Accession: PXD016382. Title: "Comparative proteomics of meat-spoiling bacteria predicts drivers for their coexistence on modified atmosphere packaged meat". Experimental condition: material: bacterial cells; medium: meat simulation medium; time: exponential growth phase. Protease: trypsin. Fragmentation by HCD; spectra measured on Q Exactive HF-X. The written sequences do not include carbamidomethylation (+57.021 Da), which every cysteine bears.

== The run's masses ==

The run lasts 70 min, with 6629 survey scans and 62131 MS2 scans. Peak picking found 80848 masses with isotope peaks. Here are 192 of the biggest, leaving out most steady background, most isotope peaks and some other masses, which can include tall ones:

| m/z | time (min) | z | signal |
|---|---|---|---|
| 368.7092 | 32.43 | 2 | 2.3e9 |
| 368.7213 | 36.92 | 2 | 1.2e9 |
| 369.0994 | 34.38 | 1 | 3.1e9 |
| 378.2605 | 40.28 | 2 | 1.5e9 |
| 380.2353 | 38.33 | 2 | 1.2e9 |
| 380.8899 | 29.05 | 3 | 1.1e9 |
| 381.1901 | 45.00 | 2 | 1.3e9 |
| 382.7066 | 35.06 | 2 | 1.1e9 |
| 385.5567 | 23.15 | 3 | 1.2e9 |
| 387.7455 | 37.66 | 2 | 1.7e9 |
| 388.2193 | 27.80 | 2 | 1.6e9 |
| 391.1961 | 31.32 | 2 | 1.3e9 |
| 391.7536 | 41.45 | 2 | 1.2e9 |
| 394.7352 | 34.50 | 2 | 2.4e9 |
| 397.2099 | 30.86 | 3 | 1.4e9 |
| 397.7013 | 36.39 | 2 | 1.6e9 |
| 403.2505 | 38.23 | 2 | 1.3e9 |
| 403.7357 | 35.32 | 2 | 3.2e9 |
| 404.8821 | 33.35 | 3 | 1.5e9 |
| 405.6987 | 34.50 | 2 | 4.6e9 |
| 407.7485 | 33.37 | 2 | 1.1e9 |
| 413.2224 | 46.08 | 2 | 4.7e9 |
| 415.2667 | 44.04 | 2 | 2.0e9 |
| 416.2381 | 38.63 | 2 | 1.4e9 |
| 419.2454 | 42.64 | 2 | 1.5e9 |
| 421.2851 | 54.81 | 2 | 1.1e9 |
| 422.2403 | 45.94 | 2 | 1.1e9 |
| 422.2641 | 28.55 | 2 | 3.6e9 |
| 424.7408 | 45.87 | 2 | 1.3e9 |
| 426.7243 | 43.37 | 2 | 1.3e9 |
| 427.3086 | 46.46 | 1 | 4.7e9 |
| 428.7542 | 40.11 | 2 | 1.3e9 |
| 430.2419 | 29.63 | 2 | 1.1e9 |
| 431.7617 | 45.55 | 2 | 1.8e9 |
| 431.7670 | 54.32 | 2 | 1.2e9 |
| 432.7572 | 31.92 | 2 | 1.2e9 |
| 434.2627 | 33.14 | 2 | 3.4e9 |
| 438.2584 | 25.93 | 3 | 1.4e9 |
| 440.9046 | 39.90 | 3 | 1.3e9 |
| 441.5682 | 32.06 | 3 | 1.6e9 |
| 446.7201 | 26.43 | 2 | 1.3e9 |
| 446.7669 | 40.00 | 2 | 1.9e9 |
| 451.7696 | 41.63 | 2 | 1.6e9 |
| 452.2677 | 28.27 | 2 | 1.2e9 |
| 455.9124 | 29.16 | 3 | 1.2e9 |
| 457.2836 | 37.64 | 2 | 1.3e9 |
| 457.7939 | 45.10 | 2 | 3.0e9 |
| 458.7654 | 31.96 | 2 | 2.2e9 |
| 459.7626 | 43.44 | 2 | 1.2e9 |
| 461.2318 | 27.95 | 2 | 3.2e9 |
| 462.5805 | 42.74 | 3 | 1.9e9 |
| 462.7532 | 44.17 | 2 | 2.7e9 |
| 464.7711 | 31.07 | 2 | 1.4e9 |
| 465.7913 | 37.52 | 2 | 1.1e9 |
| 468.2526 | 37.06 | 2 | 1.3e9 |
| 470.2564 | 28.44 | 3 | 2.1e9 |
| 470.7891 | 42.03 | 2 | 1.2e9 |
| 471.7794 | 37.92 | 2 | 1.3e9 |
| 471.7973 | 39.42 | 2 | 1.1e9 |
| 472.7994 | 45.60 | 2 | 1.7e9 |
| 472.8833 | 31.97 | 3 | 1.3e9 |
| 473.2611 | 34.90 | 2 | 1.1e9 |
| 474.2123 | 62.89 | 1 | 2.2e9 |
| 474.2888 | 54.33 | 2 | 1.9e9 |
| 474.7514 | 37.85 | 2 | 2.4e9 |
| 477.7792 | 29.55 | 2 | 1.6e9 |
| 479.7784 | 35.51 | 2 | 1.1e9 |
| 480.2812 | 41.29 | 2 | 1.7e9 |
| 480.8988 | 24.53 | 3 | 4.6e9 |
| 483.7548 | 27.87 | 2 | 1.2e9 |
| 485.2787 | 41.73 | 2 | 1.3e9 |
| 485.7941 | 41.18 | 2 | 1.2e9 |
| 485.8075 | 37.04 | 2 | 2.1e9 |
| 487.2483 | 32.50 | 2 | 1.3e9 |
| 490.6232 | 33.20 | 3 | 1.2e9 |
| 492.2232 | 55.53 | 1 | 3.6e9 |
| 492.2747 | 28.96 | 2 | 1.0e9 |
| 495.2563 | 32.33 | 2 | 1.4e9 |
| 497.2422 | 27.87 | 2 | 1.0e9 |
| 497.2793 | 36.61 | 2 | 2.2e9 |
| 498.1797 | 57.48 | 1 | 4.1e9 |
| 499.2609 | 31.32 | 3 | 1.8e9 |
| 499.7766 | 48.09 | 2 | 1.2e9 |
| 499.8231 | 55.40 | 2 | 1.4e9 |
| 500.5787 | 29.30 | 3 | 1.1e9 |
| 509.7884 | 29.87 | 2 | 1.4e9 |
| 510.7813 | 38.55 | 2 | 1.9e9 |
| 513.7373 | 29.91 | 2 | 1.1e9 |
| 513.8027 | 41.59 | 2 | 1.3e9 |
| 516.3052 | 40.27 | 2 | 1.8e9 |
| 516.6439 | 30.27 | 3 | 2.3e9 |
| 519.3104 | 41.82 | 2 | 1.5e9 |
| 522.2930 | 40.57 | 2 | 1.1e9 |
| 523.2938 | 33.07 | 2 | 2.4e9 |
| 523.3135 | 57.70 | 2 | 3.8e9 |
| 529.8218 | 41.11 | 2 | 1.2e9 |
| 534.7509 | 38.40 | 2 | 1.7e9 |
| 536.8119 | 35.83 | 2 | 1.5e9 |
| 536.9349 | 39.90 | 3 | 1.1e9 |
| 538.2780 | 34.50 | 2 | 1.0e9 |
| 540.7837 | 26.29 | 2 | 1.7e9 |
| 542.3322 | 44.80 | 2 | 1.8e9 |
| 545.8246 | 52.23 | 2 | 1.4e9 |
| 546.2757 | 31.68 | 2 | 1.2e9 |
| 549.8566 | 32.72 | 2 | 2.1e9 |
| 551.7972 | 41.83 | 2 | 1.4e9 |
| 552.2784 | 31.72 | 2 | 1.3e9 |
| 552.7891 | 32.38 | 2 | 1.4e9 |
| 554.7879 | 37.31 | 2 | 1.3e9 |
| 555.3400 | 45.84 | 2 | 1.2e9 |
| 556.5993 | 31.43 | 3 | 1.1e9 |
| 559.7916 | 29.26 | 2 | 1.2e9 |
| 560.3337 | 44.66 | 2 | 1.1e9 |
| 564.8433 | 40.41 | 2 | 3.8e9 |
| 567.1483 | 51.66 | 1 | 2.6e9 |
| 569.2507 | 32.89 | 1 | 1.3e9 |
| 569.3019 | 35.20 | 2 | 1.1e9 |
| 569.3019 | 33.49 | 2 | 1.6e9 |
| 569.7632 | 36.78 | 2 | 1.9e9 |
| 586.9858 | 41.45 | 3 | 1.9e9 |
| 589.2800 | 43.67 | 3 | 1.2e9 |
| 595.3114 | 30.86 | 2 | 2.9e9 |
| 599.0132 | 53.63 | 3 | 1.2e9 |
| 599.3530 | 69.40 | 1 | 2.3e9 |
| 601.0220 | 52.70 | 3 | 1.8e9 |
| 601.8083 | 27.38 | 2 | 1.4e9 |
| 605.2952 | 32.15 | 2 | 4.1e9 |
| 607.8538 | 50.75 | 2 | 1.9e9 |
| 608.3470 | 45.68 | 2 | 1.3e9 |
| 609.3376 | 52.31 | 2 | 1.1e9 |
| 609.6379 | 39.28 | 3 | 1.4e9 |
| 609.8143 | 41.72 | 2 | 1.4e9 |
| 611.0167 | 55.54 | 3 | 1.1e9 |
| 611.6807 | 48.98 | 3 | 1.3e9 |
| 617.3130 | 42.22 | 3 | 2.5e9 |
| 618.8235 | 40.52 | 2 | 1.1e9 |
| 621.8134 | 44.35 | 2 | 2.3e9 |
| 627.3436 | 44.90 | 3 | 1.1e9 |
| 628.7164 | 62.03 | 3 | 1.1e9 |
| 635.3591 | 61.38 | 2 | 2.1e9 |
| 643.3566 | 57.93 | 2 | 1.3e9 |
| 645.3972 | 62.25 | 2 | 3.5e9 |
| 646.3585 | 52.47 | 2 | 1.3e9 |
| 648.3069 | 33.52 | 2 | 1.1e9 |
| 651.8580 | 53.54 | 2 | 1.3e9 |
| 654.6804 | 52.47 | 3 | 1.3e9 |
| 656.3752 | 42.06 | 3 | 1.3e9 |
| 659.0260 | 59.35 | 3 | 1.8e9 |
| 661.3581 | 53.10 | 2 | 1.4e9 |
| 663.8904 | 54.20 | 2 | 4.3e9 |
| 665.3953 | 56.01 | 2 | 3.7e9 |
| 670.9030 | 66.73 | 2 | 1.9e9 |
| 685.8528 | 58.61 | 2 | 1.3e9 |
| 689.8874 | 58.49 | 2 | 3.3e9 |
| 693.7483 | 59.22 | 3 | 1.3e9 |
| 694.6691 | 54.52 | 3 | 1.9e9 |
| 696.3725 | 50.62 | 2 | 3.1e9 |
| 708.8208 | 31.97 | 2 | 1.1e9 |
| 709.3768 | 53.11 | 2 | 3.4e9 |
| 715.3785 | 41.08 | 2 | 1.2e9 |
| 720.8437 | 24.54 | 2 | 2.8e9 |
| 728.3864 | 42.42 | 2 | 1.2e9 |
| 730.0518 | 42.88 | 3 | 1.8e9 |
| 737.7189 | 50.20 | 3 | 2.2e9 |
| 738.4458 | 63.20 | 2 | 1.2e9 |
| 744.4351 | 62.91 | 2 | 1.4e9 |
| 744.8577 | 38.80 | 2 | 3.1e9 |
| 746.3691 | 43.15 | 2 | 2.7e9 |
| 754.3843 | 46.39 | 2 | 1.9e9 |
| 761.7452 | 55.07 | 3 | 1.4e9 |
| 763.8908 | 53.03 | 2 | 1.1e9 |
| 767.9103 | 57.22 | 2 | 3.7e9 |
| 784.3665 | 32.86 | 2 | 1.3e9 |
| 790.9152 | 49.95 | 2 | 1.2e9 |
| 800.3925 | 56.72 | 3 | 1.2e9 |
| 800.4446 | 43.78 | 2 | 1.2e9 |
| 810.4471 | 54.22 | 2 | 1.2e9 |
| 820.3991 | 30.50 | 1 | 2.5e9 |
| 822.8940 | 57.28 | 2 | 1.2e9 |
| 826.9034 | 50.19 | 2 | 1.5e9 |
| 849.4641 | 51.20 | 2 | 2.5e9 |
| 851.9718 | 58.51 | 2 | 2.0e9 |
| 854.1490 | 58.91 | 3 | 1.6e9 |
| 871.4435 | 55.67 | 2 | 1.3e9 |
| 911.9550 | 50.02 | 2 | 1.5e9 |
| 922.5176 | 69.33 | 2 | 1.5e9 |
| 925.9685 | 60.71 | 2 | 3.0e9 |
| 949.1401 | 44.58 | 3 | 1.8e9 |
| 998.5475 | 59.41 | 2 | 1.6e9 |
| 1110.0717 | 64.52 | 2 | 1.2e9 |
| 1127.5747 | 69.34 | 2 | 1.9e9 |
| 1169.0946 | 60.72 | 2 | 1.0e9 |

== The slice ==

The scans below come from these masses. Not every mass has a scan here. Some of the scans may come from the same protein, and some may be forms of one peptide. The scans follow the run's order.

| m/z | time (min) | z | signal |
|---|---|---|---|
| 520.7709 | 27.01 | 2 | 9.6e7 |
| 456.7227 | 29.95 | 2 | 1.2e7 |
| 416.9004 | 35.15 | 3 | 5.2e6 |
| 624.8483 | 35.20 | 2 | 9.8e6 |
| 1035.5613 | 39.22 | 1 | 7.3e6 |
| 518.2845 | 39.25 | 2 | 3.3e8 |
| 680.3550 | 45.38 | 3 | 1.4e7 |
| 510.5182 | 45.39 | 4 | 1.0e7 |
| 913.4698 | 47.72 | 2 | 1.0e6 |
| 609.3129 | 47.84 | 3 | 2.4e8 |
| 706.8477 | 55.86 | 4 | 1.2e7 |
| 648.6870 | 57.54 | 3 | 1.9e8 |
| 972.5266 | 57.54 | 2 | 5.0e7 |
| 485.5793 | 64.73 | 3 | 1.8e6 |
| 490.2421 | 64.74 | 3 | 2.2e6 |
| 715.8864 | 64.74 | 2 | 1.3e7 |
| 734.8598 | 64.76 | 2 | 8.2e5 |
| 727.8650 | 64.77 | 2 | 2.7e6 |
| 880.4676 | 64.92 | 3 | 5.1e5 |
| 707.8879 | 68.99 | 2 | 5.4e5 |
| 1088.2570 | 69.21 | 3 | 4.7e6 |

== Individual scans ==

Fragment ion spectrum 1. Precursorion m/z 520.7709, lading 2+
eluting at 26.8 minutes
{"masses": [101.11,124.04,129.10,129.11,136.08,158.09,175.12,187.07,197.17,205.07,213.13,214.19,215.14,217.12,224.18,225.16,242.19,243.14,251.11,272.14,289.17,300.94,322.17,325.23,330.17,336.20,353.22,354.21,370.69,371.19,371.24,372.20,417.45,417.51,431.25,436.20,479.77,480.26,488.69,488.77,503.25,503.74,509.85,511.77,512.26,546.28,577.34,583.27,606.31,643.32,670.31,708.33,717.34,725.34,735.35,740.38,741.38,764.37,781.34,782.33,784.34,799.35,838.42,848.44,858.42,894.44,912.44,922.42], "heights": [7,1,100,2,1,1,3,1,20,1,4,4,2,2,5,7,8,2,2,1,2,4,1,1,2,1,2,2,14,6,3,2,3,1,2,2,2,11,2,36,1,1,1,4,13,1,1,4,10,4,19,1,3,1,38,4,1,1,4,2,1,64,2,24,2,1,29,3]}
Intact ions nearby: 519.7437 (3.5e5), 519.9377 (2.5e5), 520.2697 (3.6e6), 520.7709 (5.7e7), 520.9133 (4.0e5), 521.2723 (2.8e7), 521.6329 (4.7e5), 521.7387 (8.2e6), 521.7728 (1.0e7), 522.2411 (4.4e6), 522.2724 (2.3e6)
Rank 1: KIESFM(+15.99)NR [99%]
Fragment ions: a_1 = 101.11, R immonium = 129.11, y_1-NH3 = 158.09, y_1 = 175.12, a_2 = 214.19, IE-CO internal = 215.14, b_2-H2O = 224.18, b_2-NH3 = 225.16, b_2 = 242.19, IE internal = 243.14, y_2-NH3 = 272.14, y_2 = 289.17, IES internal = 330.17, b_3-H2O = 353.22, b_3-NH3 = 354.21, b_3 = 371.24, y_3-CH4SO = 372.20, y_3 = 436.20, precursor-CH4SO(2+) = 488.77, precursor-H2O(2+) = 511.77, precursor-NH3(2+) = 512.26, y_4 = 583.27, y_5-CH4SO = 606.31, y_5 = 670.31, b_6-NH3 = 735.35, y_6-H2O = 781.34, y_6-NH3 = 782.33, y_6 = 799.35, y_7-CH4SO = 848.44, y_7 = 912.44

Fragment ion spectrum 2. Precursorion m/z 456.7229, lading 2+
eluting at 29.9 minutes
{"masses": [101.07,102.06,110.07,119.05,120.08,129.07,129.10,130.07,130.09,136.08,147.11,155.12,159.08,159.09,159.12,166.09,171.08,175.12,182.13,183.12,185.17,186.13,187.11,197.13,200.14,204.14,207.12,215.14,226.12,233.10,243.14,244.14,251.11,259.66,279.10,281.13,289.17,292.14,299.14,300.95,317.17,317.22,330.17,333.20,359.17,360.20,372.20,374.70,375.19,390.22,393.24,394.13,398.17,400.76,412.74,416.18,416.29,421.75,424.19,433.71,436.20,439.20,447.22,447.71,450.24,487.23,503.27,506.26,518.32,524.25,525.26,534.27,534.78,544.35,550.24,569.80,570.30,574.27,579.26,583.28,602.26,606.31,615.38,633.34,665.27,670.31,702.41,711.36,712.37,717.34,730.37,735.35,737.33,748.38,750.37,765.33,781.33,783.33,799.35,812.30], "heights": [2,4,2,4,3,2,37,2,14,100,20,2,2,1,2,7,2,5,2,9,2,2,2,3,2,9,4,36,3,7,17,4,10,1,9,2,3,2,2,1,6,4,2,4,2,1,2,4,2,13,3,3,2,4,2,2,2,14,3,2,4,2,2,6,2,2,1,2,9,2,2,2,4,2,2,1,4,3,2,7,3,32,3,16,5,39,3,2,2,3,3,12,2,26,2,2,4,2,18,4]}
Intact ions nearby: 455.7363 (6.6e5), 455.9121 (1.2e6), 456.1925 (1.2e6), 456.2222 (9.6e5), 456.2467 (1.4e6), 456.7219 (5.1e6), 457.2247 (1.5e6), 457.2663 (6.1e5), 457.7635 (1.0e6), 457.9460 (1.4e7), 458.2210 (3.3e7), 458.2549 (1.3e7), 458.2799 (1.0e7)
Against scan 1, the neutral mass is about 128.10 Da lighter. Shared peaks include that scan's y_1, y_2, y_3, y_4, y_5 and y_6. Moved by the same mass: scan 1's b_3 to 243.14 (b_2 here).
Rank 1: IESFM(+15.99)NR [99%]
Fragment ions: E immonium = 102.06, F immonium = 120.08, y_1 = 175.12, a_2 = 215.14, b_2 = 243.14, y_2 = 289.17, y_4(2+) = 292.14, b_3 = 330.17, y_3-CH4SO = 372.20, y_3 = 436.20, precursor-H2O(2+) = 447.71, y_4 = 583.28, y_5-CH4SO = 606.31, y_5 = 670.31, y_6-CH4SO = 735.35, y_6-H2O = 781.33, y_6 = 799.35

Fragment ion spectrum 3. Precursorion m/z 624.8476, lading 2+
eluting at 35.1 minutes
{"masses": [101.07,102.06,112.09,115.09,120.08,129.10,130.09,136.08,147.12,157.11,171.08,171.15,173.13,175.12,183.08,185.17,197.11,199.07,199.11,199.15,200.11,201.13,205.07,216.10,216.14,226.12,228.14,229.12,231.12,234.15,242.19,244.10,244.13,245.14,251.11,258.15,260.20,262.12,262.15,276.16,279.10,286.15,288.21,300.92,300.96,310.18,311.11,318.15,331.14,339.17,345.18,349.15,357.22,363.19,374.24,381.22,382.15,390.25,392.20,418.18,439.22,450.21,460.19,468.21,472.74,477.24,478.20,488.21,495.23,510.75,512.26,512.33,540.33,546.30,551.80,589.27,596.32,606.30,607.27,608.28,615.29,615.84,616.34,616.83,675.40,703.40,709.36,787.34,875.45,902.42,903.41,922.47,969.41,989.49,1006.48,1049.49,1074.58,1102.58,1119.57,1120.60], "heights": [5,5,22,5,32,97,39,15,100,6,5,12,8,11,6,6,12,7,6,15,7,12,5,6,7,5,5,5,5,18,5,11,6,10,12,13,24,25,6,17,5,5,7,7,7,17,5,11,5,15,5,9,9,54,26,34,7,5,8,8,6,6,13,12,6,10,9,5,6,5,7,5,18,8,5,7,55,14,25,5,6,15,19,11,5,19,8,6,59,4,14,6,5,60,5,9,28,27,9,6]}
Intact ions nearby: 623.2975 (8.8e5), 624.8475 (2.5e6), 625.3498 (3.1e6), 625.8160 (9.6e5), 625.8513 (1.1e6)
Rank 1: GRINVYGDNLK [99%]
Fragment ions: R-NH3 immonium = 112.09, y_1-H2O = 129.10, y_1-NH3 = 130.09, Y immonium = 136.08, y_1 = 147.12, b_2-NH3 = 197.11, y_2-H2O = 242.19, y_2 = 260.20, y_3-NH3 = 357.22, y_3 = 374.24, a_5 = 512.33, b_5 = 540.33, y_5 = 546.30, b_10(2+) = 551.80, precursor-H2O(2+) = 615.84, precursor-NH3(2+) = 616.34, a_6 = 675.40, b_6 = 703.40, y_6 = 709.36, b_8 = 875.45, y_8 = 922.47, b_9 = 989.49, a_10 = 1074.58, b_10 = 1102.58

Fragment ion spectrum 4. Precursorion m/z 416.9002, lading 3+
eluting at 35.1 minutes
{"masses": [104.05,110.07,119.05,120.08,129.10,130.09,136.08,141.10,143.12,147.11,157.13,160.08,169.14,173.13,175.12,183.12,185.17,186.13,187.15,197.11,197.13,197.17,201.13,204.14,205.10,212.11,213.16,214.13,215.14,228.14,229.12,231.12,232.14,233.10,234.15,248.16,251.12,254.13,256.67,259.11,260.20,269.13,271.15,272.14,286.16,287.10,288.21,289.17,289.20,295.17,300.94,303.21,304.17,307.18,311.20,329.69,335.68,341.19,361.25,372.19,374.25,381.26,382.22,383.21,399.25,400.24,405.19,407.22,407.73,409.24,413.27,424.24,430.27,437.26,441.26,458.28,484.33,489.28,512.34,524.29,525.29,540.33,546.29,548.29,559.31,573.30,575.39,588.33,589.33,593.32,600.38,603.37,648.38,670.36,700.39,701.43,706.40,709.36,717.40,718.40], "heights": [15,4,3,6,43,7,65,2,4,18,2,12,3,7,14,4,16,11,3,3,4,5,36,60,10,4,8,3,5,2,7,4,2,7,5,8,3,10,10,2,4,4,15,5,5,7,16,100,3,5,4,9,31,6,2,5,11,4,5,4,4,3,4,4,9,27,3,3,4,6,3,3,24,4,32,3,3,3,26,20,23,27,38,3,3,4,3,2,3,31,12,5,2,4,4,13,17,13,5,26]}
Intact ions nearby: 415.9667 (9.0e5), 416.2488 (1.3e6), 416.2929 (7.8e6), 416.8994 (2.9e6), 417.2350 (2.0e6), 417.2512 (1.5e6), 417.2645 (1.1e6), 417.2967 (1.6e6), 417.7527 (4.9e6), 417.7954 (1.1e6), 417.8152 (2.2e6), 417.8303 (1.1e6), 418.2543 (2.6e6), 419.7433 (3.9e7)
The same neutral mass as scan 3, at another charge and at about the same time. Recurring here: that scan's b_5, y_1, y_2, y_3, y_5 and y_6.
Rank 1: GRINVYGDNLK [99%]
Fragment ions: y_1-H2O = 129.10, y_1-NH3 = 130.09, Y immonium = 136.08, y_1 = 147.11, b_2-NH3 = 197.11, b_2 = 214.13, y_2 = 260.20, GDN internal = 287.10, y_3 = 374.25, a_4 = 413.27, b_4-NH3 = 424.24, b_4 = 441.26, y_4 = 489.28, a_5 = 512.34, b_5 = 540.33, y_5 = 546.29, y_6 = 709.36

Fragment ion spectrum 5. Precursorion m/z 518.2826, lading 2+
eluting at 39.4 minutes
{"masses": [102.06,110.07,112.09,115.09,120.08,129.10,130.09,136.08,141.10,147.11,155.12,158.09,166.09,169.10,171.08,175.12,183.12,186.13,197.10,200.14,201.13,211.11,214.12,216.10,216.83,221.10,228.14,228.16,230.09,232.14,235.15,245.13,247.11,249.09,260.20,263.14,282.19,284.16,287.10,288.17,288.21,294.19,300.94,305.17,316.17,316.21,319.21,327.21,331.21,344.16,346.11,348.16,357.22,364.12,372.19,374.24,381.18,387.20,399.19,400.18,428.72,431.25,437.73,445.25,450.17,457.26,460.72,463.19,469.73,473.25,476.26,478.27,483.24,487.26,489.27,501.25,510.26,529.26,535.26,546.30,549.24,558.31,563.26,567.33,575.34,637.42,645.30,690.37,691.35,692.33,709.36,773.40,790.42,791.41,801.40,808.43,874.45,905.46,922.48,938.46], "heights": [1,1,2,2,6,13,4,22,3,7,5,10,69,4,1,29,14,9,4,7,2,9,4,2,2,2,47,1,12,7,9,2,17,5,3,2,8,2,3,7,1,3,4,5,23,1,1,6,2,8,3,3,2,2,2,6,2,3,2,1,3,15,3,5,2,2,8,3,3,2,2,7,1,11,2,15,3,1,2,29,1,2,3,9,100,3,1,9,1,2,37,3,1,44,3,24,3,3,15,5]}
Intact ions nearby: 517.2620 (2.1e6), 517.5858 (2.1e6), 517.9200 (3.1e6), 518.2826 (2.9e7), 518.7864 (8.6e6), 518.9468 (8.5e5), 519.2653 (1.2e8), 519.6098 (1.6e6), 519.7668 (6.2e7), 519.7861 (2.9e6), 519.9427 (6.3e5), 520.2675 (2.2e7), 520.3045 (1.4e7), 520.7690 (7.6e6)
Compared with scan 4, this peptide measures about 213.13 Da lighter. Shared peaks include scan 4's y_1, y_2, y_3, y_4, y_5 and y_6. Moved by the same mass: that scan's b_4 to 228.14 (b_2 here), b_5 to 327.21 (b_3 here).
Rank 1: INVYGDNLK [99%]
Fragment ions: y_1-H2O = 129.10, y_1-NH3 = 130.09, Y immonium = 136.08, y_1 = 147.11, a_2 = 200.14, b_2-NH3 = 211.11, b_2 = 228.14, y_2 = 260.20, GDN internal = 287.10, b_3 = 327.21, y_3-NH3 = 357.22, y_3 = 374.24, YGDN internal = 450.17, y_4 = 489.27, y_5-NH3 = 529.26, y_5 = 546.30, b_6-NH3 = 645.30, y_6-H2O = 691.35, y_6-NH3 = 692.33, y_6 = 709.36, y_7-H2O = 790.42, y_7 = 808.43, y_8-NH3 = 905.46, y_8 = 922.48
Likely interfering peptide: VM(+15.99)TDPFVGR, charge 2, m/z 519.26; its peaks: y_1 = 175.12, y_2 = 232.14, b_2 = 247.11, y_3 = 331.21, b_3 = 348.16, b_4 = 463.19, y_5 = 575.34, y_6 = 690.37, y_7 = 791.41, y_8 = 938.46

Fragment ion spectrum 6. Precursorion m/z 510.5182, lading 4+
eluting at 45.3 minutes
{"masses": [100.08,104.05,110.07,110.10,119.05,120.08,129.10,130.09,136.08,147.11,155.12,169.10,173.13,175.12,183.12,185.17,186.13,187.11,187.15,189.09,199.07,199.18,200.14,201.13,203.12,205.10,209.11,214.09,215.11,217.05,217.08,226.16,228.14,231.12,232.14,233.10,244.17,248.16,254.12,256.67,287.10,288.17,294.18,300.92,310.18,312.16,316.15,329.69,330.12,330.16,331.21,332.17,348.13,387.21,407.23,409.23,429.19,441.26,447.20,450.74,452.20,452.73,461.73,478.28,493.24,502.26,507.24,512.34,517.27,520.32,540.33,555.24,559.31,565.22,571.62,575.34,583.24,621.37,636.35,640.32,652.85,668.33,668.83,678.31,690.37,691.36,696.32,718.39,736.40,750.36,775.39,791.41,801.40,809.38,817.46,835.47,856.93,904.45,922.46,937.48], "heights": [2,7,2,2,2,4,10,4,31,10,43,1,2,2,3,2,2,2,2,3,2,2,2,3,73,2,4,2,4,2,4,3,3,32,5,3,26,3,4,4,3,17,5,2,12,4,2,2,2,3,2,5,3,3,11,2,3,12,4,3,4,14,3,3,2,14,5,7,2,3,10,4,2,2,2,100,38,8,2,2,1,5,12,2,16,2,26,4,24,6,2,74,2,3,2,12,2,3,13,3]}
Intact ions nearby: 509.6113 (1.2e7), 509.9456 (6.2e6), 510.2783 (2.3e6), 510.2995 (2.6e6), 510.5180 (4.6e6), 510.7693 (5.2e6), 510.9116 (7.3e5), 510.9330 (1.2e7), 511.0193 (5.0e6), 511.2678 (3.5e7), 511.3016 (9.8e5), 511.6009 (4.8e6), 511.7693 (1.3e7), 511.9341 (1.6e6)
Relative to scan 4, the neutral mass is about 790.36 Da heavier. Recurring here: that scan's b_4, b_5 and y_1.
Rank 1: GRINVYGDNLKDAAEEFK [90%]
Fragment ions: F immonium = 120.08, y_1-H2O = 129.10, y_1-NH3 = 130.09, Y immonium = 136.08, y_1 = 147.11, y_2 = 294.18, y_5(2+) = 312.16, b_4 = 441.26, a_5 = 512.34, y_9-NH3(2+) = 517.27, b_5 = 540.33, y_15(3+) = 571.62, y_11(2+) = 640.32, y_12(2+) = 668.83, y_13(2+) = 750.36, y_7 = 809.38, y_15(2+) = 856.93, y_8 = 937.48
Likely interfering peptide: VMTDPFVGR, charge 2, m/z 511.27; its peaks: y_1 = 175.12, b_2 = 231.12, y_2 = 232.14, y_3 = 331.21, b_3 = 332.17, b_4 = 447.20, y_4 = 478.28, y_5 = 575.34, y_6 = 690.37, y_7 = 791.41, y_8 = 922.46

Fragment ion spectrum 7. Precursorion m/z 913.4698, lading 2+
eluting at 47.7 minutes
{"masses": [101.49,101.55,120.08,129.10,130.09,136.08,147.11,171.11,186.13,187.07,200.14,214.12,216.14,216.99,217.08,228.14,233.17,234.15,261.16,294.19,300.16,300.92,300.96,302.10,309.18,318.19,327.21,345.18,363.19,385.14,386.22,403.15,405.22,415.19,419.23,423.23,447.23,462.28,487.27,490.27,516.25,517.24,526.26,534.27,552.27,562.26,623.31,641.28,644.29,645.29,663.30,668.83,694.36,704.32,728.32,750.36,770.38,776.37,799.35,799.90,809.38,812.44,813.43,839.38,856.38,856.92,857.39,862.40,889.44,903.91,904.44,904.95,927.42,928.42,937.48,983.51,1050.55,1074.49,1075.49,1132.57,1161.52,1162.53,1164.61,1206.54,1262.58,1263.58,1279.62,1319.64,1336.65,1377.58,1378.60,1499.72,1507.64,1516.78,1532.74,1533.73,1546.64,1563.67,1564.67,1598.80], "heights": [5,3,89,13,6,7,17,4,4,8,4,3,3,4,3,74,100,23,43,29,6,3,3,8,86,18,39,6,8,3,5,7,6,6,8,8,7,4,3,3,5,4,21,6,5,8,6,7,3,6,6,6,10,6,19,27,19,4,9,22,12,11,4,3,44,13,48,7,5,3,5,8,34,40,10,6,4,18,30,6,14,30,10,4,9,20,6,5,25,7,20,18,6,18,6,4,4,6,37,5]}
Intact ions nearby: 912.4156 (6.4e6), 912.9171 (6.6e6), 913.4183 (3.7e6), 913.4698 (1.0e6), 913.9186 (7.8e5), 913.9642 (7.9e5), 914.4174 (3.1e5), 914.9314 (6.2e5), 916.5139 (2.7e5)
Against scan 6, the neutral mass is about 213.12 Da lighter. Recurring here: that scan's y_1, y_2, y_7, y_8, y_12(2+), y_13(2+) and y_15(2+). Shifted by that mass: scan 6's b_4 to 228.14 (b_2 here), b_5 to 327.21 (b_3 here).
Rank 1: INVYGDNLKDAAEEFK [90%]
Fragment ions: F immonium = 120.08, y_1-H2O = 129.10, y_1-NH3 = 130.09, Y immonium = 136.08, y_1 = 147.11, a_2 = 200.14, b_2 = 228.14, y_2 = 294.19, b_3 = 327.21, y_3-H2O = 405.22, y_3 = 423.23, a_4 = 462.28, b_4 = 490.27, y_4-H2O = 534.27, y_4 = 552.27, y_5 = 623.31, b_6-NH3 = 645.29, y_12(2+) = 668.83, y_6 = 694.36, y_13(2+) = 750.36, b_7 = 776.37, y_14(2+) = 799.90, y_7 = 809.38, y_15(2+) = 856.92, b_8 = 889.44, precursor-H2O(2+) = 904.44, precursor-NH3(2+) = 904.95, y_8 = 937.48, y_9 = 1050.55, b_10 = 1132.57, y_10 = 1164.61, y_11 = 1279.62, y_12-NH3 = 1319.64, y_12 = 1336.65, y_13 = 1499.72, b_14 = 1532.74, y_14 = 1598.80

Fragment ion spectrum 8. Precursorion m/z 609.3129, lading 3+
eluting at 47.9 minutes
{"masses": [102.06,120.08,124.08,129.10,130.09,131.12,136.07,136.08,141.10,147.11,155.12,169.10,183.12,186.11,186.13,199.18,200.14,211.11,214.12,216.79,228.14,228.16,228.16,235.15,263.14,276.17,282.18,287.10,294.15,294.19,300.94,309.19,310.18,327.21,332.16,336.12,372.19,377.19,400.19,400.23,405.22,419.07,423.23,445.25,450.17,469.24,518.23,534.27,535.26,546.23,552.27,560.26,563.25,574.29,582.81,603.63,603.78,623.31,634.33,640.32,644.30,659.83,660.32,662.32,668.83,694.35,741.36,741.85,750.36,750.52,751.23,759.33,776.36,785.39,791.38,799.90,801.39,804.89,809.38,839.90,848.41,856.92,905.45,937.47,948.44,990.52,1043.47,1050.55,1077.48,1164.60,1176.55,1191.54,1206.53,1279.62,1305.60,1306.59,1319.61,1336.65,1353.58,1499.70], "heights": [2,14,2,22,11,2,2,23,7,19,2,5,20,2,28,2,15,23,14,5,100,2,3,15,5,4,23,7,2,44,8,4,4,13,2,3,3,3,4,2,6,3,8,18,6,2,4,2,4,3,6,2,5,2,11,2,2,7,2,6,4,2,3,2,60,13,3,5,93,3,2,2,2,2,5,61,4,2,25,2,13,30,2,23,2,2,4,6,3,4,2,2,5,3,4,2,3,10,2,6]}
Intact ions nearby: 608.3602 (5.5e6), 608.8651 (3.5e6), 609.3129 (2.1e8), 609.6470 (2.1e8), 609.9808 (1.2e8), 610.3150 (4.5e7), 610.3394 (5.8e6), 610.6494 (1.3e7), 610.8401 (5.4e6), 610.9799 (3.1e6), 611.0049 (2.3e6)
Same neutral mass as scan 7, at another charge and at about the same time. Recurring here: that scan's y_9, y_10, y_11, y_12, y_12(2+), y_13(2+), y_14(2+) and y_15(2+).
Rank 1: INVYGDNLKDAAEEFK [99%]
Fragment ions: E immonium = 102.06, F immonium = 120.08, y_1-H2O = 129.10, y_1-NH3 = 130.09, Y immonium = 136.08, y_1 = 147.11, NV-CO internal = 186.13, a_2 = 200.14, b_2-NH3 = 211.11, NV internal = 214.12, b_2 = 228.14, VY-CO internal = 235.15, VY internal = 263.14, y_2-H2O = 276.17, GDN internal = 287.10, y_2 = 294.19, b_3-NH3 = 310.18, b_3 = 327.21, YGD internal = 336.12, NVY internal = 377.19, GDNL internal = 400.19, y_3-H2O = 405.22, y_3 = 423.23, YGDN internal = 450.17, y_8(2+) = 469.24, y_4-H2O = 534.27, y_4 = 552.27, y_10-NH3(2+) = 574.29, y_10(2+) = 582.81, precursor-NH3(3+) = 603.63, y_5 = 623.31, a_6 = 634.33, y_11(2+) = 640.32, y_12-H2O(2+) = 659.83, y_12-NH3(2+) = 660.32, b_6 = 662.32, y_12(2+) = 668.83, y_6 = 694.35, y_13-H2O(2+) = 741.36, y_13-NH3(2+) = 741.85, y_13(2+) = 750.36, b_7-NH3 = 759.33, b_7 = 776.36, y_14-NH3(2+) = 791.38, y_14(2+) = 799.90, y_7 = 809.38, y_15-NH3(2+) = 848.41, y_15(2+) = 856.92, y_8 = 937.47, y_9 = 1050.55, y_10 = 1164.60, y_11 = 1279.62, y_12 = 1336.65

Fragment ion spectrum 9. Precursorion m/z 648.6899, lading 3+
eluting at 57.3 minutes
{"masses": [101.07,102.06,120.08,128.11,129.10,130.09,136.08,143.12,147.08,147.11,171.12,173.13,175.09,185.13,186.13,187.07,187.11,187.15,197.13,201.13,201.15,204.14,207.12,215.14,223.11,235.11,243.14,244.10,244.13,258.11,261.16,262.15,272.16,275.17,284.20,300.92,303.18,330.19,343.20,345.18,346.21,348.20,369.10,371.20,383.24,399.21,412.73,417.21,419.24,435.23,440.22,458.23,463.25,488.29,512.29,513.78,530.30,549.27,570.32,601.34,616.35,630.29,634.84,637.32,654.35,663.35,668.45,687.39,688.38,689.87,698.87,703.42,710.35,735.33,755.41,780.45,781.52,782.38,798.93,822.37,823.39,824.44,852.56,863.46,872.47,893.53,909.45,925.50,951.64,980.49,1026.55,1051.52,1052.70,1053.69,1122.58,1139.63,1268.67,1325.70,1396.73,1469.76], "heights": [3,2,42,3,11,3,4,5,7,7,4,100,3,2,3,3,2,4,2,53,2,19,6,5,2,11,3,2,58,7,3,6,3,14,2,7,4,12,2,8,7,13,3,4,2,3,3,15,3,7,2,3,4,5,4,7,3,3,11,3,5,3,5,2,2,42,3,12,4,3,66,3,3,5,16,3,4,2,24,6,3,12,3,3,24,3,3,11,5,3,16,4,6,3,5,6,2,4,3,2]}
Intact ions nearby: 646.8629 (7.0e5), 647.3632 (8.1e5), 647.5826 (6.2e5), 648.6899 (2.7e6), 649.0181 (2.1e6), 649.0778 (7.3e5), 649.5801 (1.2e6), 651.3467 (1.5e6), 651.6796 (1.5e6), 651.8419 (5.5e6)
Rank 1: SIFSIAGEITTHAQAAAAGK [99%]
Fragment ions: Q immonium = 101.07, E immonium = 102.06, F immonium = 120.08, y_1-H2O = 129.10, y_1-NH3 = 130.09, y_1 = 147.11, a_2 = 173.13, IA internal = 185.13, y_2-H2O = 186.13, GE internal = 187.07, y_2-NH3 = 187.11, IT-CO internal = 187.15, IT-H2O internal = 197.13, b_2 = 201.13, y_2 = 204.14, FS-CO internal = 207.12, IT internal = 215.14, FS internal = 235.11, EI internal = 243.14, AGE internal = 258.11, IF internal = 261.16, SIA internal = 272.16, y_3 = 275.17, b_3-H2O = 330.19, y_4 = 346.21, b_3 = 348.20, IAGE internal = 371.20, y_9(2+) = 412.73, b_4 = 435.23, y_10(2+) = 463.25, y_6 = 488.29, y_11(2+) = 513.78, b_5-H2O = 530.30, y_12(2+) = 570.32, b_6-H2O = 601.34, y_7 = 616.35, y_13(2+) = 634.84, y_14-H2O(2+) = 654.35, y_14(2+) = 663.35, y_8 = 687.39, y_15-H2O(2+) = 689.87, y_15(2+) = 698.87, y_16(2+) = 755.41, y_17(2+) = 798.93, y_9 = 824.44, y_18-H2O(2+) = 863.46, y_18(2+) = 872.47, y_10 = 925.50, y_11 = 1026.55, y_12 = 1139.63, y_13 = 1268.67, y_14 = 1325.70, y_15 = 1396.73

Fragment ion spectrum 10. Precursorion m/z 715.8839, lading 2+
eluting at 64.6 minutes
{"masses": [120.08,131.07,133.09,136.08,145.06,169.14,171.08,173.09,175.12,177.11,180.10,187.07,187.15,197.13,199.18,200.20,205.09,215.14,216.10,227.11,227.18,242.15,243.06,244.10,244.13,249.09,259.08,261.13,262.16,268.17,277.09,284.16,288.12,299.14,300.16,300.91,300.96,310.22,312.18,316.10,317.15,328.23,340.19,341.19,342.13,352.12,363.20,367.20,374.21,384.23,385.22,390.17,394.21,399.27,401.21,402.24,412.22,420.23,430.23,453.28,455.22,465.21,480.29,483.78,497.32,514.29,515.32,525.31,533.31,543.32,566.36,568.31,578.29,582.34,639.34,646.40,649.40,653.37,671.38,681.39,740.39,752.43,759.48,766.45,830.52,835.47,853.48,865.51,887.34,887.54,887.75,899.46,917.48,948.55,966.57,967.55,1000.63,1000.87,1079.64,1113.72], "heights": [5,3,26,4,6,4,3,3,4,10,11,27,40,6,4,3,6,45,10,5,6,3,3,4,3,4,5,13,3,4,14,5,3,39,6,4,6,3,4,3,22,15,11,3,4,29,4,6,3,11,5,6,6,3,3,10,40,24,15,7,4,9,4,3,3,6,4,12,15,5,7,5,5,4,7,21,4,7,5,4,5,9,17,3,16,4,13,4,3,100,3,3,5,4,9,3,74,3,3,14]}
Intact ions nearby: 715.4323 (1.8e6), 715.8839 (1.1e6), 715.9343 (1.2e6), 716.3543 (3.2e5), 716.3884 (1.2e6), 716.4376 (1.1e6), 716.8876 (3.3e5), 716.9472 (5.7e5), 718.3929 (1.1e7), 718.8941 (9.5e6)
Rank 1: TLLADPELLLM(+15.99)EG [99%]
Fragment ions: y_2-H2O = 187.07, a_2 = 187.15, b_2-H2O = 197.13, y_2 = 205.09, b_2 = 215.14, y_3-CH4SO = 288.12, LAD internal = 300.16, b_3-H2O = 310.22, b_3 = 328.23, PEL internal = 340.19, DPE internal = 342.13, y_3 = 352.12, LLM(+15.99) internal = 374.21, LM(+15.99)E internal = 390.17, b_4 = 399.27, y_4-CH4SO = 401.21, PELL internal = 453.28, DPEL internal = 455.22, y_4 = 465.21, b_5 = 514.29, PELLL internal = 566.36, y_5 = 578.29, b_7 = 740.39, b_8-H2O = 835.47, b_8 = 853.48, y_8-H2O = 899.46, y_8 = 917.48, b_9-H2O = 948.55, b_9 = 966.57, b_10 = 1079.64
Likely interfering peptide: SGATIIGAIILGTSR, charge 2, m/z 715.43; its peaks: b_2 = 145.06, y_1 = 175.12, b_3 = 216.10, y_2 = 262.16, b_4 = 317.15, y_3 = 363.20, y_4 = 420.23, b_5 = 430.23, y_5 = 533.31, b_6 = 543.32, y_6 = 646.40, b_8 = 671.38, y_7 = 759.48, y_8 = 830.52, y_9 = 887.54, y_10 = 1000.63, y_11 = 1113.72

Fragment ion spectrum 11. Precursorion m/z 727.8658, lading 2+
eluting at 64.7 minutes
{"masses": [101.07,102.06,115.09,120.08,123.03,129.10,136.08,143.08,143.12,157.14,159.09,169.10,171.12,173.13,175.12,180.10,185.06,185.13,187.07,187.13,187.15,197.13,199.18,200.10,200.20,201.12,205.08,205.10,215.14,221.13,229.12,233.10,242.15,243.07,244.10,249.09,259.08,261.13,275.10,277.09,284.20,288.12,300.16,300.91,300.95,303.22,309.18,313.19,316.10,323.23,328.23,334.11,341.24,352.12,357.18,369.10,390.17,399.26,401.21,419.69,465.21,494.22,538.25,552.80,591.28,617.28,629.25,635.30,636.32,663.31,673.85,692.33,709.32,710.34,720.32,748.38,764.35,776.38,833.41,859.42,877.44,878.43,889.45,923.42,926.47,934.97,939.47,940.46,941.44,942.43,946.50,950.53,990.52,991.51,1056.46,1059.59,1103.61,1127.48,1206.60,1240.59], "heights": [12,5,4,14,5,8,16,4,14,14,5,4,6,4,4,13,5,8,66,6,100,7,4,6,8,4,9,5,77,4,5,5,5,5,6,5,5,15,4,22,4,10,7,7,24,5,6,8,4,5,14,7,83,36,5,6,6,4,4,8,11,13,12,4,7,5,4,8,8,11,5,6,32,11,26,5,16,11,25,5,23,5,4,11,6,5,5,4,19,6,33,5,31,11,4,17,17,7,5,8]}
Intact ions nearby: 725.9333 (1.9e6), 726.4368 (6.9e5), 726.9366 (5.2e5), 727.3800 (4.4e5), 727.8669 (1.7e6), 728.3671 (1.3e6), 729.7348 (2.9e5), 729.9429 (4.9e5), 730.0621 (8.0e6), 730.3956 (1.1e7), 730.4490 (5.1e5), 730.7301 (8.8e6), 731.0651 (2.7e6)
Against scan 10, this peptide measures about 23.96 Da heavier. Recurring here: scan 10's b_2, b_3, b_4, y_2, y_3 and y_4. Shifted by that mass: scan 10's b_5 to 538.25, b_7 to 764.35, b_8 to 877.44, b_9 to 990.52, b_10 to 1103.61.
Rank 1: TLLADPELLLM(+15.99)EG and an aluminium ion in place of three protons (+23.958 Da), position not fixed by the fragments [90%]
Fragment ions: E immonium = 102.06, y_2-H2O = 187.07, a_2 = 187.15, b_2-H2O = 197.13, y_2 = 205.08, b_2 = 215.14, y_3-CH4SO = 288.12, b_3 = 328.23, y_3-H2O = 334.11, y_3 = 352.12, LM(+15.99)E internal = 390.17, b_4 = 399.26, y_4 = 465.21, b_5 = 538.25, b_6 = 635.30, b_7 = 764.35, b_8-H2O = 859.42, b_8 = 877.44, b_9 = 990.52, y_9 = 1056.46, b_10 = 1103.61, y_10 = 1127.48, y_11 = 1240.59

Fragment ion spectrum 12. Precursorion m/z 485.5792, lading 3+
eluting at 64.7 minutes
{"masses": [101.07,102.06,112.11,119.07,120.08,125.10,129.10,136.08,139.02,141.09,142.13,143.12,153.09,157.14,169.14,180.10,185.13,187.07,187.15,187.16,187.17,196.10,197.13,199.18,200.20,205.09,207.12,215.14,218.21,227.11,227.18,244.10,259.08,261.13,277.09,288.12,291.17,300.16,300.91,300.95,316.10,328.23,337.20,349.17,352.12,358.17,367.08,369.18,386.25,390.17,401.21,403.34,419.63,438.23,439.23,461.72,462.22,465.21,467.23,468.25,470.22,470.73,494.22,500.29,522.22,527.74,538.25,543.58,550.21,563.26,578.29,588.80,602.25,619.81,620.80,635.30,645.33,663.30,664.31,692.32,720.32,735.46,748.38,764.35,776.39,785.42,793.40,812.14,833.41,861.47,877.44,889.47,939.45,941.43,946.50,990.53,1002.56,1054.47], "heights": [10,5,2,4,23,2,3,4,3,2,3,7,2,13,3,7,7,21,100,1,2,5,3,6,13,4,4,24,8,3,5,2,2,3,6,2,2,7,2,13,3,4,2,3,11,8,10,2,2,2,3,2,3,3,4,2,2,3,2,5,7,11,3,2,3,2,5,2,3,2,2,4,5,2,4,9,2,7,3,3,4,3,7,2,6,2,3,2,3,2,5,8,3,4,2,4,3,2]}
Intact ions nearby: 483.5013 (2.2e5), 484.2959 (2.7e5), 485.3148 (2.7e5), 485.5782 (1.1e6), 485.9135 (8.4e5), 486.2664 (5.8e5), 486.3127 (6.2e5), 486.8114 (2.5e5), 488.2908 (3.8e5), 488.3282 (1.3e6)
The same neutral mass as scan 11, at another charge and at about the same time. The peaks in common include that scan's b_5, b_6, b_7, b_8, b_9, y_2, y_3 and y_4.
Rank 1: TLLADPELLLM(+15.99)EG, carrying an aluminium ion in place of three protons (+23.958 Da) at an undetermined site [90%]
Fragment ions: E immonium = 102.06, y_2-H2O = 187.07, a_2 = 187.15, b_2-H2O = 197.13, y_2 = 205.09, b_2 = 215.14, y_3-CH4SO = 288.12, b_3 = 328.23, y_3 = 352.12, y_4 = 465.21, b_5 = 538.25, y_5 = 578.29, b_6 = 635.30, b_7 = 764.35, b_8 = 877.44, b_9 = 990.53

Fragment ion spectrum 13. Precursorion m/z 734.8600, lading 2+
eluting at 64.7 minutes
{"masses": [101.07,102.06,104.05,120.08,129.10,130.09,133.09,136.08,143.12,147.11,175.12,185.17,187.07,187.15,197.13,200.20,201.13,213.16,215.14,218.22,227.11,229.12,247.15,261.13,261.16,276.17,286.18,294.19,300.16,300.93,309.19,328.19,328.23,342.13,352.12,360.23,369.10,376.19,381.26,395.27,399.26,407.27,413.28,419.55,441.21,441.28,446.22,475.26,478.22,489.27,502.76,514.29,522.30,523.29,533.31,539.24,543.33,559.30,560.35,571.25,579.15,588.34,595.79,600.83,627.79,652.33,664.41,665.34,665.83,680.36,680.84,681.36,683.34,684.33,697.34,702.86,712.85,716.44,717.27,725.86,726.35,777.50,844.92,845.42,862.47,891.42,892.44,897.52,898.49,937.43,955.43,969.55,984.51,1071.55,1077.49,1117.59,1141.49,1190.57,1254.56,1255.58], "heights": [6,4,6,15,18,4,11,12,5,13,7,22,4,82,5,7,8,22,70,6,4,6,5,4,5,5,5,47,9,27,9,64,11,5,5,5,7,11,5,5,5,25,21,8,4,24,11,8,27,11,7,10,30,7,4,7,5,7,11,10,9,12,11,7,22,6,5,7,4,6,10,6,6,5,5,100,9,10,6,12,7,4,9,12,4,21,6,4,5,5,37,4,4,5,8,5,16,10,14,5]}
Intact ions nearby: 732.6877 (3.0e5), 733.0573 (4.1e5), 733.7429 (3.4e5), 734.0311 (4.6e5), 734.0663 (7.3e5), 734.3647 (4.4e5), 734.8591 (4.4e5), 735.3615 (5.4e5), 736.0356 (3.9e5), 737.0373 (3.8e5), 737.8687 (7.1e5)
Compared with scan 10, this peptide measures about 37.95 Da heavier. The peaks in common include scan 10's b_2, b_3, b_4, b_5 and y_3. Moved by the same mass: that scan's b_8 to 891.42, b_10 to 1117.59, y_8 to 955.43.
Rank 1: TLLADPELLLM(+15.99)EG and a calcium ion in place of two protons (+37.947 Da), position not fixed by the fragments [90%]
Fragment ions: E immonium = 102.06, M immonium = 104.05, y_2-H2O = 187.07, a_2 = 187.15, b_2-H2O = 197.13, b_2 = 215.14, LAD internal = 300.16, b_3 = 328.23, y_3 = 352.12, b_4-H2O = 381.26, b_4 = 399.26, b_5 = 514.29, precursor-CH4SO(2+) = 702.86, precursor-H2O(2+) = 725.86, precursor-NH3(2+) = 726.35, b_8 = 891.42, y_8 = 955.43, y_10-CH4SO = 1077.49, b_10 = 1117.59, y_10 = 1141.49, y_11-CH4SO = 1190.57, y_11 = 1254.56

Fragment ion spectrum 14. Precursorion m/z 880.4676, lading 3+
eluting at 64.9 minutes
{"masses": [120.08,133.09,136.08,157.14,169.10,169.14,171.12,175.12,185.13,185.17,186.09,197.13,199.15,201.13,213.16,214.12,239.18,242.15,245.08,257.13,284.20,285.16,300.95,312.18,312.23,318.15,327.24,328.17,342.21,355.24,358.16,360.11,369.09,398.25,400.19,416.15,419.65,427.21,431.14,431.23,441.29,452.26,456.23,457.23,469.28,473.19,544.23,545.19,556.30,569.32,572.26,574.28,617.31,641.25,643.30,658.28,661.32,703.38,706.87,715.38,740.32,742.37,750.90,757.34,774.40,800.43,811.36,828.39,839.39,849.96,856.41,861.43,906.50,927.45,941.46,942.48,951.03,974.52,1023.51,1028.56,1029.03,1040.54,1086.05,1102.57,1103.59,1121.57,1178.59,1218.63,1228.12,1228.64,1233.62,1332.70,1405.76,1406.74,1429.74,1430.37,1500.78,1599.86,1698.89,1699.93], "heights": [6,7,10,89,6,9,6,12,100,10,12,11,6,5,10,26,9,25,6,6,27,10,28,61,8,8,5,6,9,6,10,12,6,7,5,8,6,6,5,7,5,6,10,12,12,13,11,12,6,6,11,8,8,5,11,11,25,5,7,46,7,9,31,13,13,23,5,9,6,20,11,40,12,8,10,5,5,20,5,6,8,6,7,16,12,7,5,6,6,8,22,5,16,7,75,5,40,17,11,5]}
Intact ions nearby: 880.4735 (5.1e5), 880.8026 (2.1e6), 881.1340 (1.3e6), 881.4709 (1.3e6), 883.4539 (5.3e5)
Rank 1: AIVNADDEIVVAPVMQLSLSFDHR [99%]
Fragment ions: F immonium = 120.08, a_2 = 157.14, AP internal = 169.10, PV-CO internal = 169.14, VA internal = 171.12, y_1 = 175.12, b_2 = 185.13, IV-CO internal = 185.17, NA internal = 186.09, PV internal = 197.13, VV internal = 199.15, LS internal = 201.13, IV internal = 213.16, VN internal = 214.12, QL internal = 242.15, DE internal = 245.08, b_3 = 284.20, VNA internal = 285.16, y_2 = 312.18, IVV internal = 312.23, PVM internal = 328.17, EIV internal = 342.21, DEI internal = 358.16, DDE internal = 360.11, b_4 = 398.25, VNAD internal = 400.19, NADD internal = 416.15, y_3 = 427.21, ADDE internal = 431.14, a_5 = 441.29, b_5-NH3 = 452.26, PVMQ internal = 456.23, DEIV internal = 457.23, b_5 = 469.28, DDEI internal = 473.19, PVMQL internal = 569.32, y_4 = 574.28, y_10(2+) = 617.31, y_5-H2O = 643.30, y_5 = 661.32, y_12-NH3(2+) = 706.87, y_12(2+) = 715.38, y_13-NH3(2+) = 742.37, y_13(2+) = 750.90, y_6 = 774.40, y_14(2+) = 800.43, b_8-NH3 = 811.36, b_8 = 828.39, y_15(2+) = 849.96, y_7 = 861.43, y_16(2+) = 906.50, b_9 = 941.46, y_8 = 974.52, b_10-NH3 = 1023.51, y_18(2+) = 1028.56, b_10 = 1040.54, y_19(2+) = 1086.05, y_9 = 1102.57, y_20(2+) = 1121.57, y_21(2+) = 1178.59, y_22(2+) = 1228.12, y_10 = 1233.62, y_11 = 1332.70, y_12 = 1429.74, y_13 = 1500.78, y_14 = 1599.86, y_15 = 1698.89

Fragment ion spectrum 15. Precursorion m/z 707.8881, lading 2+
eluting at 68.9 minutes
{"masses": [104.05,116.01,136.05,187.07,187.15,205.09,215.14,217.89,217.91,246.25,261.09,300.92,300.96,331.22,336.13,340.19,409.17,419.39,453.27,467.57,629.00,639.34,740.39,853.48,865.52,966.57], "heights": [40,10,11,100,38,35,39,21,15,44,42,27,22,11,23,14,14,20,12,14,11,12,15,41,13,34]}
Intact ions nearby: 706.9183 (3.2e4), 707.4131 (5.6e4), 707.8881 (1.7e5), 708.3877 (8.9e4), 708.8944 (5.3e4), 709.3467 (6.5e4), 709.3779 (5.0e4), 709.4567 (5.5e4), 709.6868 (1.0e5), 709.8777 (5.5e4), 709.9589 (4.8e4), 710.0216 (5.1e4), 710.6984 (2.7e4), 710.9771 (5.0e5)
Relative to scan 10, the neutral mass is about 15.99 Da lighter. Recurring here: that scan's b_2, b_7, b_8, b_9 and y_2. Shifted by that mass: that scan's y_3 to 336.13.
Rank 1: TLLADPELLLMEG [99%]
Fragment ions: M immonium = 104.05, y_2-H2O = 187.07, a_2 = 187.15, y_2 = 205.09, b_2 = 215.14, ME internal = 261.09, y_3 = 336.13, PEL internal = 340.19, b_7 = 740.39, b_8 = 853.48, b_9 = 966.57

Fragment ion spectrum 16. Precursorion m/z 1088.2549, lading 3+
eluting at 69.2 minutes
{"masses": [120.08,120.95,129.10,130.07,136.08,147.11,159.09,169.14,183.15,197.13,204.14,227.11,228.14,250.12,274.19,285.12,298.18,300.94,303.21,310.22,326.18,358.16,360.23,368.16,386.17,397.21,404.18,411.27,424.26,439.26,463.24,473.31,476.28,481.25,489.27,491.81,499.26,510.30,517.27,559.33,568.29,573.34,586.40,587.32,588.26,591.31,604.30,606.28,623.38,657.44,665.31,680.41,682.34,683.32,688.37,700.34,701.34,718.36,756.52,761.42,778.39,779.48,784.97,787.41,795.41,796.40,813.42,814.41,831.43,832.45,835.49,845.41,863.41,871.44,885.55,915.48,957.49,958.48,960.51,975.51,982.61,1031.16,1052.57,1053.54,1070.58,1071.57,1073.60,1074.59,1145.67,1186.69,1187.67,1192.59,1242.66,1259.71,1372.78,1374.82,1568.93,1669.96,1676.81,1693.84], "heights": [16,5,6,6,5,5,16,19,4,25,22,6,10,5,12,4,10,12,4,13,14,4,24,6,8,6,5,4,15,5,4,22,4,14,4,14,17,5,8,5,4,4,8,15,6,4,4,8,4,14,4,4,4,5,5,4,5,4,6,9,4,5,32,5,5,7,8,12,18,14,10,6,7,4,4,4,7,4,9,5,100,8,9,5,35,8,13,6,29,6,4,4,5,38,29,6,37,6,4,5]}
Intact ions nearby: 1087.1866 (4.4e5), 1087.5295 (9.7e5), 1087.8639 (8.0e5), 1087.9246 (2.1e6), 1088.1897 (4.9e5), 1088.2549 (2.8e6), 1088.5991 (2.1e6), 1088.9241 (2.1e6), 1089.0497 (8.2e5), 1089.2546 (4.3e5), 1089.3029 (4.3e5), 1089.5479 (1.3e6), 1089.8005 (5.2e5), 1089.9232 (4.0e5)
Rank 1: GGSTTISNIGSIGGGWFTPVINYPEVAILGVGK selected as M+1 [99%]
Fragment ions: F immonium = 120.08, y_1-H2O = 129.10, Y immonium = 136.08, y_1 = 147.11, W immonium = 159.09, PV-CO internal = 169.14, PV internal = 197.13, y_2 = 204.14, PE internal = 227.11, NI internal = 228.14, b_4-H2O = 285.12, TPV internal = 298.18, y_3 = 303.21, PVI internal = 310.22, PEV internal = 326.18, GGGW internal = 358.16, y_4 = 360.23, b_5-H2O = 386.17, PEVA internal = 397.21, b_5 = 404.18, TPVI internal = 411.27, PVIN internal = 424.26, y_5 = 473.31, a_6 = 489.27, y_10(2+) = 491.81, b_6-H2O = 499.26, PEVAI internal = 510.30, b_6 = 517.27, y_11(2+) = 573.34, y_6 = 586.40, PVINY internal = 587.32, b_7 = 604.30, PEVAIL internal = 623.38, y_7 = 657.44, b_8-H2O = 700.34, b_8-H2O+i = 701.34, y_8 = 756.52, y_15(2+) = 784.97, b_9-H2O = 813.42, b_9-NH3 = 814.41, b_9 = 831.43, y_16(2+) = 835.49, y_9 = 885.55, y_10 = 982.61, y_11 = 1145.67, y_23(2+) = 1187.67, y_12 = 1259.71, y_15 = 1568.93, y_16 = 1669.96, b_18-NH3 = 1676.81, b_18 = 1693.84

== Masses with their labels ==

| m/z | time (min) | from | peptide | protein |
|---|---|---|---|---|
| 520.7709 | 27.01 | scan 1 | KIESFM(+15.99)NR | YtxH domain-containing protein (A0AAW9JV24) |
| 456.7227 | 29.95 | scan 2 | IESFM(+15.99)NR | YtxH domain-containing protein (A0AAW9JV24) |
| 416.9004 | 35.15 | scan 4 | GRINVYGDNLK | YtxH domain-containing protein (A0AAW9JV24) |
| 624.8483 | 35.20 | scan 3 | GRINVYGDNLK | YtxH domain-containing protein (A0AAW9JV24) |
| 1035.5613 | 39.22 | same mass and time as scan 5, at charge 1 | INVYGDNLK | YtxH domain-containing protein (A0AAW9JV24) |
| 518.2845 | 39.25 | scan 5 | INVYGDNLK | YtxH domain-containing protein (A0AAW9JV24) |
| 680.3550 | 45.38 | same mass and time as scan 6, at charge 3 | GRINVYGDNLKDAAEEFK | YtxH domain-containing protein (A0AAW9JV24) |
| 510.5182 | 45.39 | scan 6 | GRINVYGDNLKDAAEEFK | YtxH domain-containing protein (A0AAW9JV24) |
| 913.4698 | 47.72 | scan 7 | INVYGDNLKDAAEEFK | YtxH domain-containing protein (A0AAW9JV24) |
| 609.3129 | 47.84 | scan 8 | INVYGDNLKDAAEEFK | YtxH domain-containing protein (A0AAW9JV24) |
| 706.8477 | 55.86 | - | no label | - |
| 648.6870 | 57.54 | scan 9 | SIFSIAGEITTHAQAAAAGK | Dihydrolipoamide acetyltransferase component of pyruvate dehydrogenase complex (A0AAW9K7Y3) |
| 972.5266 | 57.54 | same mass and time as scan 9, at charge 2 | SIFSIAGEITTHAQAAAAGK | Dihydrolipoamide acetyltransferase component of pyruvate dehydrogenase complex (A0AAW9K7Y3) |
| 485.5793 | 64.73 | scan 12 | TLLADPELLLM(+15.99)EG, carrying an aluminium ion in place of three protons (+23.958 Da) at an undetermined site | Dihydrolipoamide acetyltransferase component of pyruvate dehydrogenase complex (A0AAW9K7Y3) |
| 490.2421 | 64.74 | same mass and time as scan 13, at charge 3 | TLLADPELLLM(+15.99)EG with a calcium ion in place of two protons (+37.947 Da); the site is not settled | Dihydrolipoamide acetyltransferase component of pyruvate dehydrogenase complex (A0AAW9K7Y3) |
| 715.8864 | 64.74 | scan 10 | TLLADPELLLM(+15.99)EG | Dihydrolipoamide acetyltransferase component of pyruvate dehydrogenase complex (A0AAW9K7Y3) |
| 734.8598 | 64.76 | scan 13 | TLLADPELLLM(+15.99)EG + a calcium ion in place of two protons (+37.947 Da) (site open) | Dihydrolipoamide acetyltransferase component of pyruvate dehydrogenase complex (A0AAW9K7Y3) |
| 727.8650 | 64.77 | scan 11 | TLLADPELLLM(+15.99)EG with an aluminium ion in place of three protons (+23.958 Da); the site is not settled | Dihydrolipoamide acetyltransferase component of pyruvate dehydrogenase complex (A0AAW9K7Y3) |
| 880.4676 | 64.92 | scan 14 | AIVNADDEIVVAPVMQLSLSFDHR | Dihydrolipoamide acetyltransferase component of pyruvate dehydrogenase complex (A0AAW9K7Y3) |
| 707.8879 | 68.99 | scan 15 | TLLADPELLLMEG | Dihydrolipoamide acetyltransferase component of pyruvate dehydrogenase complex (A0AAW9K7Y3) |
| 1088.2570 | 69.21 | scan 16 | GGSTTISNIGSIGGGWFTPVINYPEVAILGVGK selected as M+1 | Dihydrolipoamide acetyltransferase component of pyruvate dehydrogenase complex (A0AAW9K7Y3) |

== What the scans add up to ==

- Scans 1, 2, 3, 4, 5, 6, 7 and 8: 6 peptides of YtxH domain-containing protein (RAK27_12110, A0AAW9JV24). These scans cover residues 32-39 and 83-100 of its 116 residues.
- Scans 9, 10, 11, 12, 13, 14, 15 and 16: 4 peptides of Dihydrolipoamide acetyltransferase component of pyruvate dehydrogenase complex (RAK27_16750, A0AAW9K7Y3). These scans cover residues 427-446, 454-486, 491-514 and 530-542 of its 542 residues.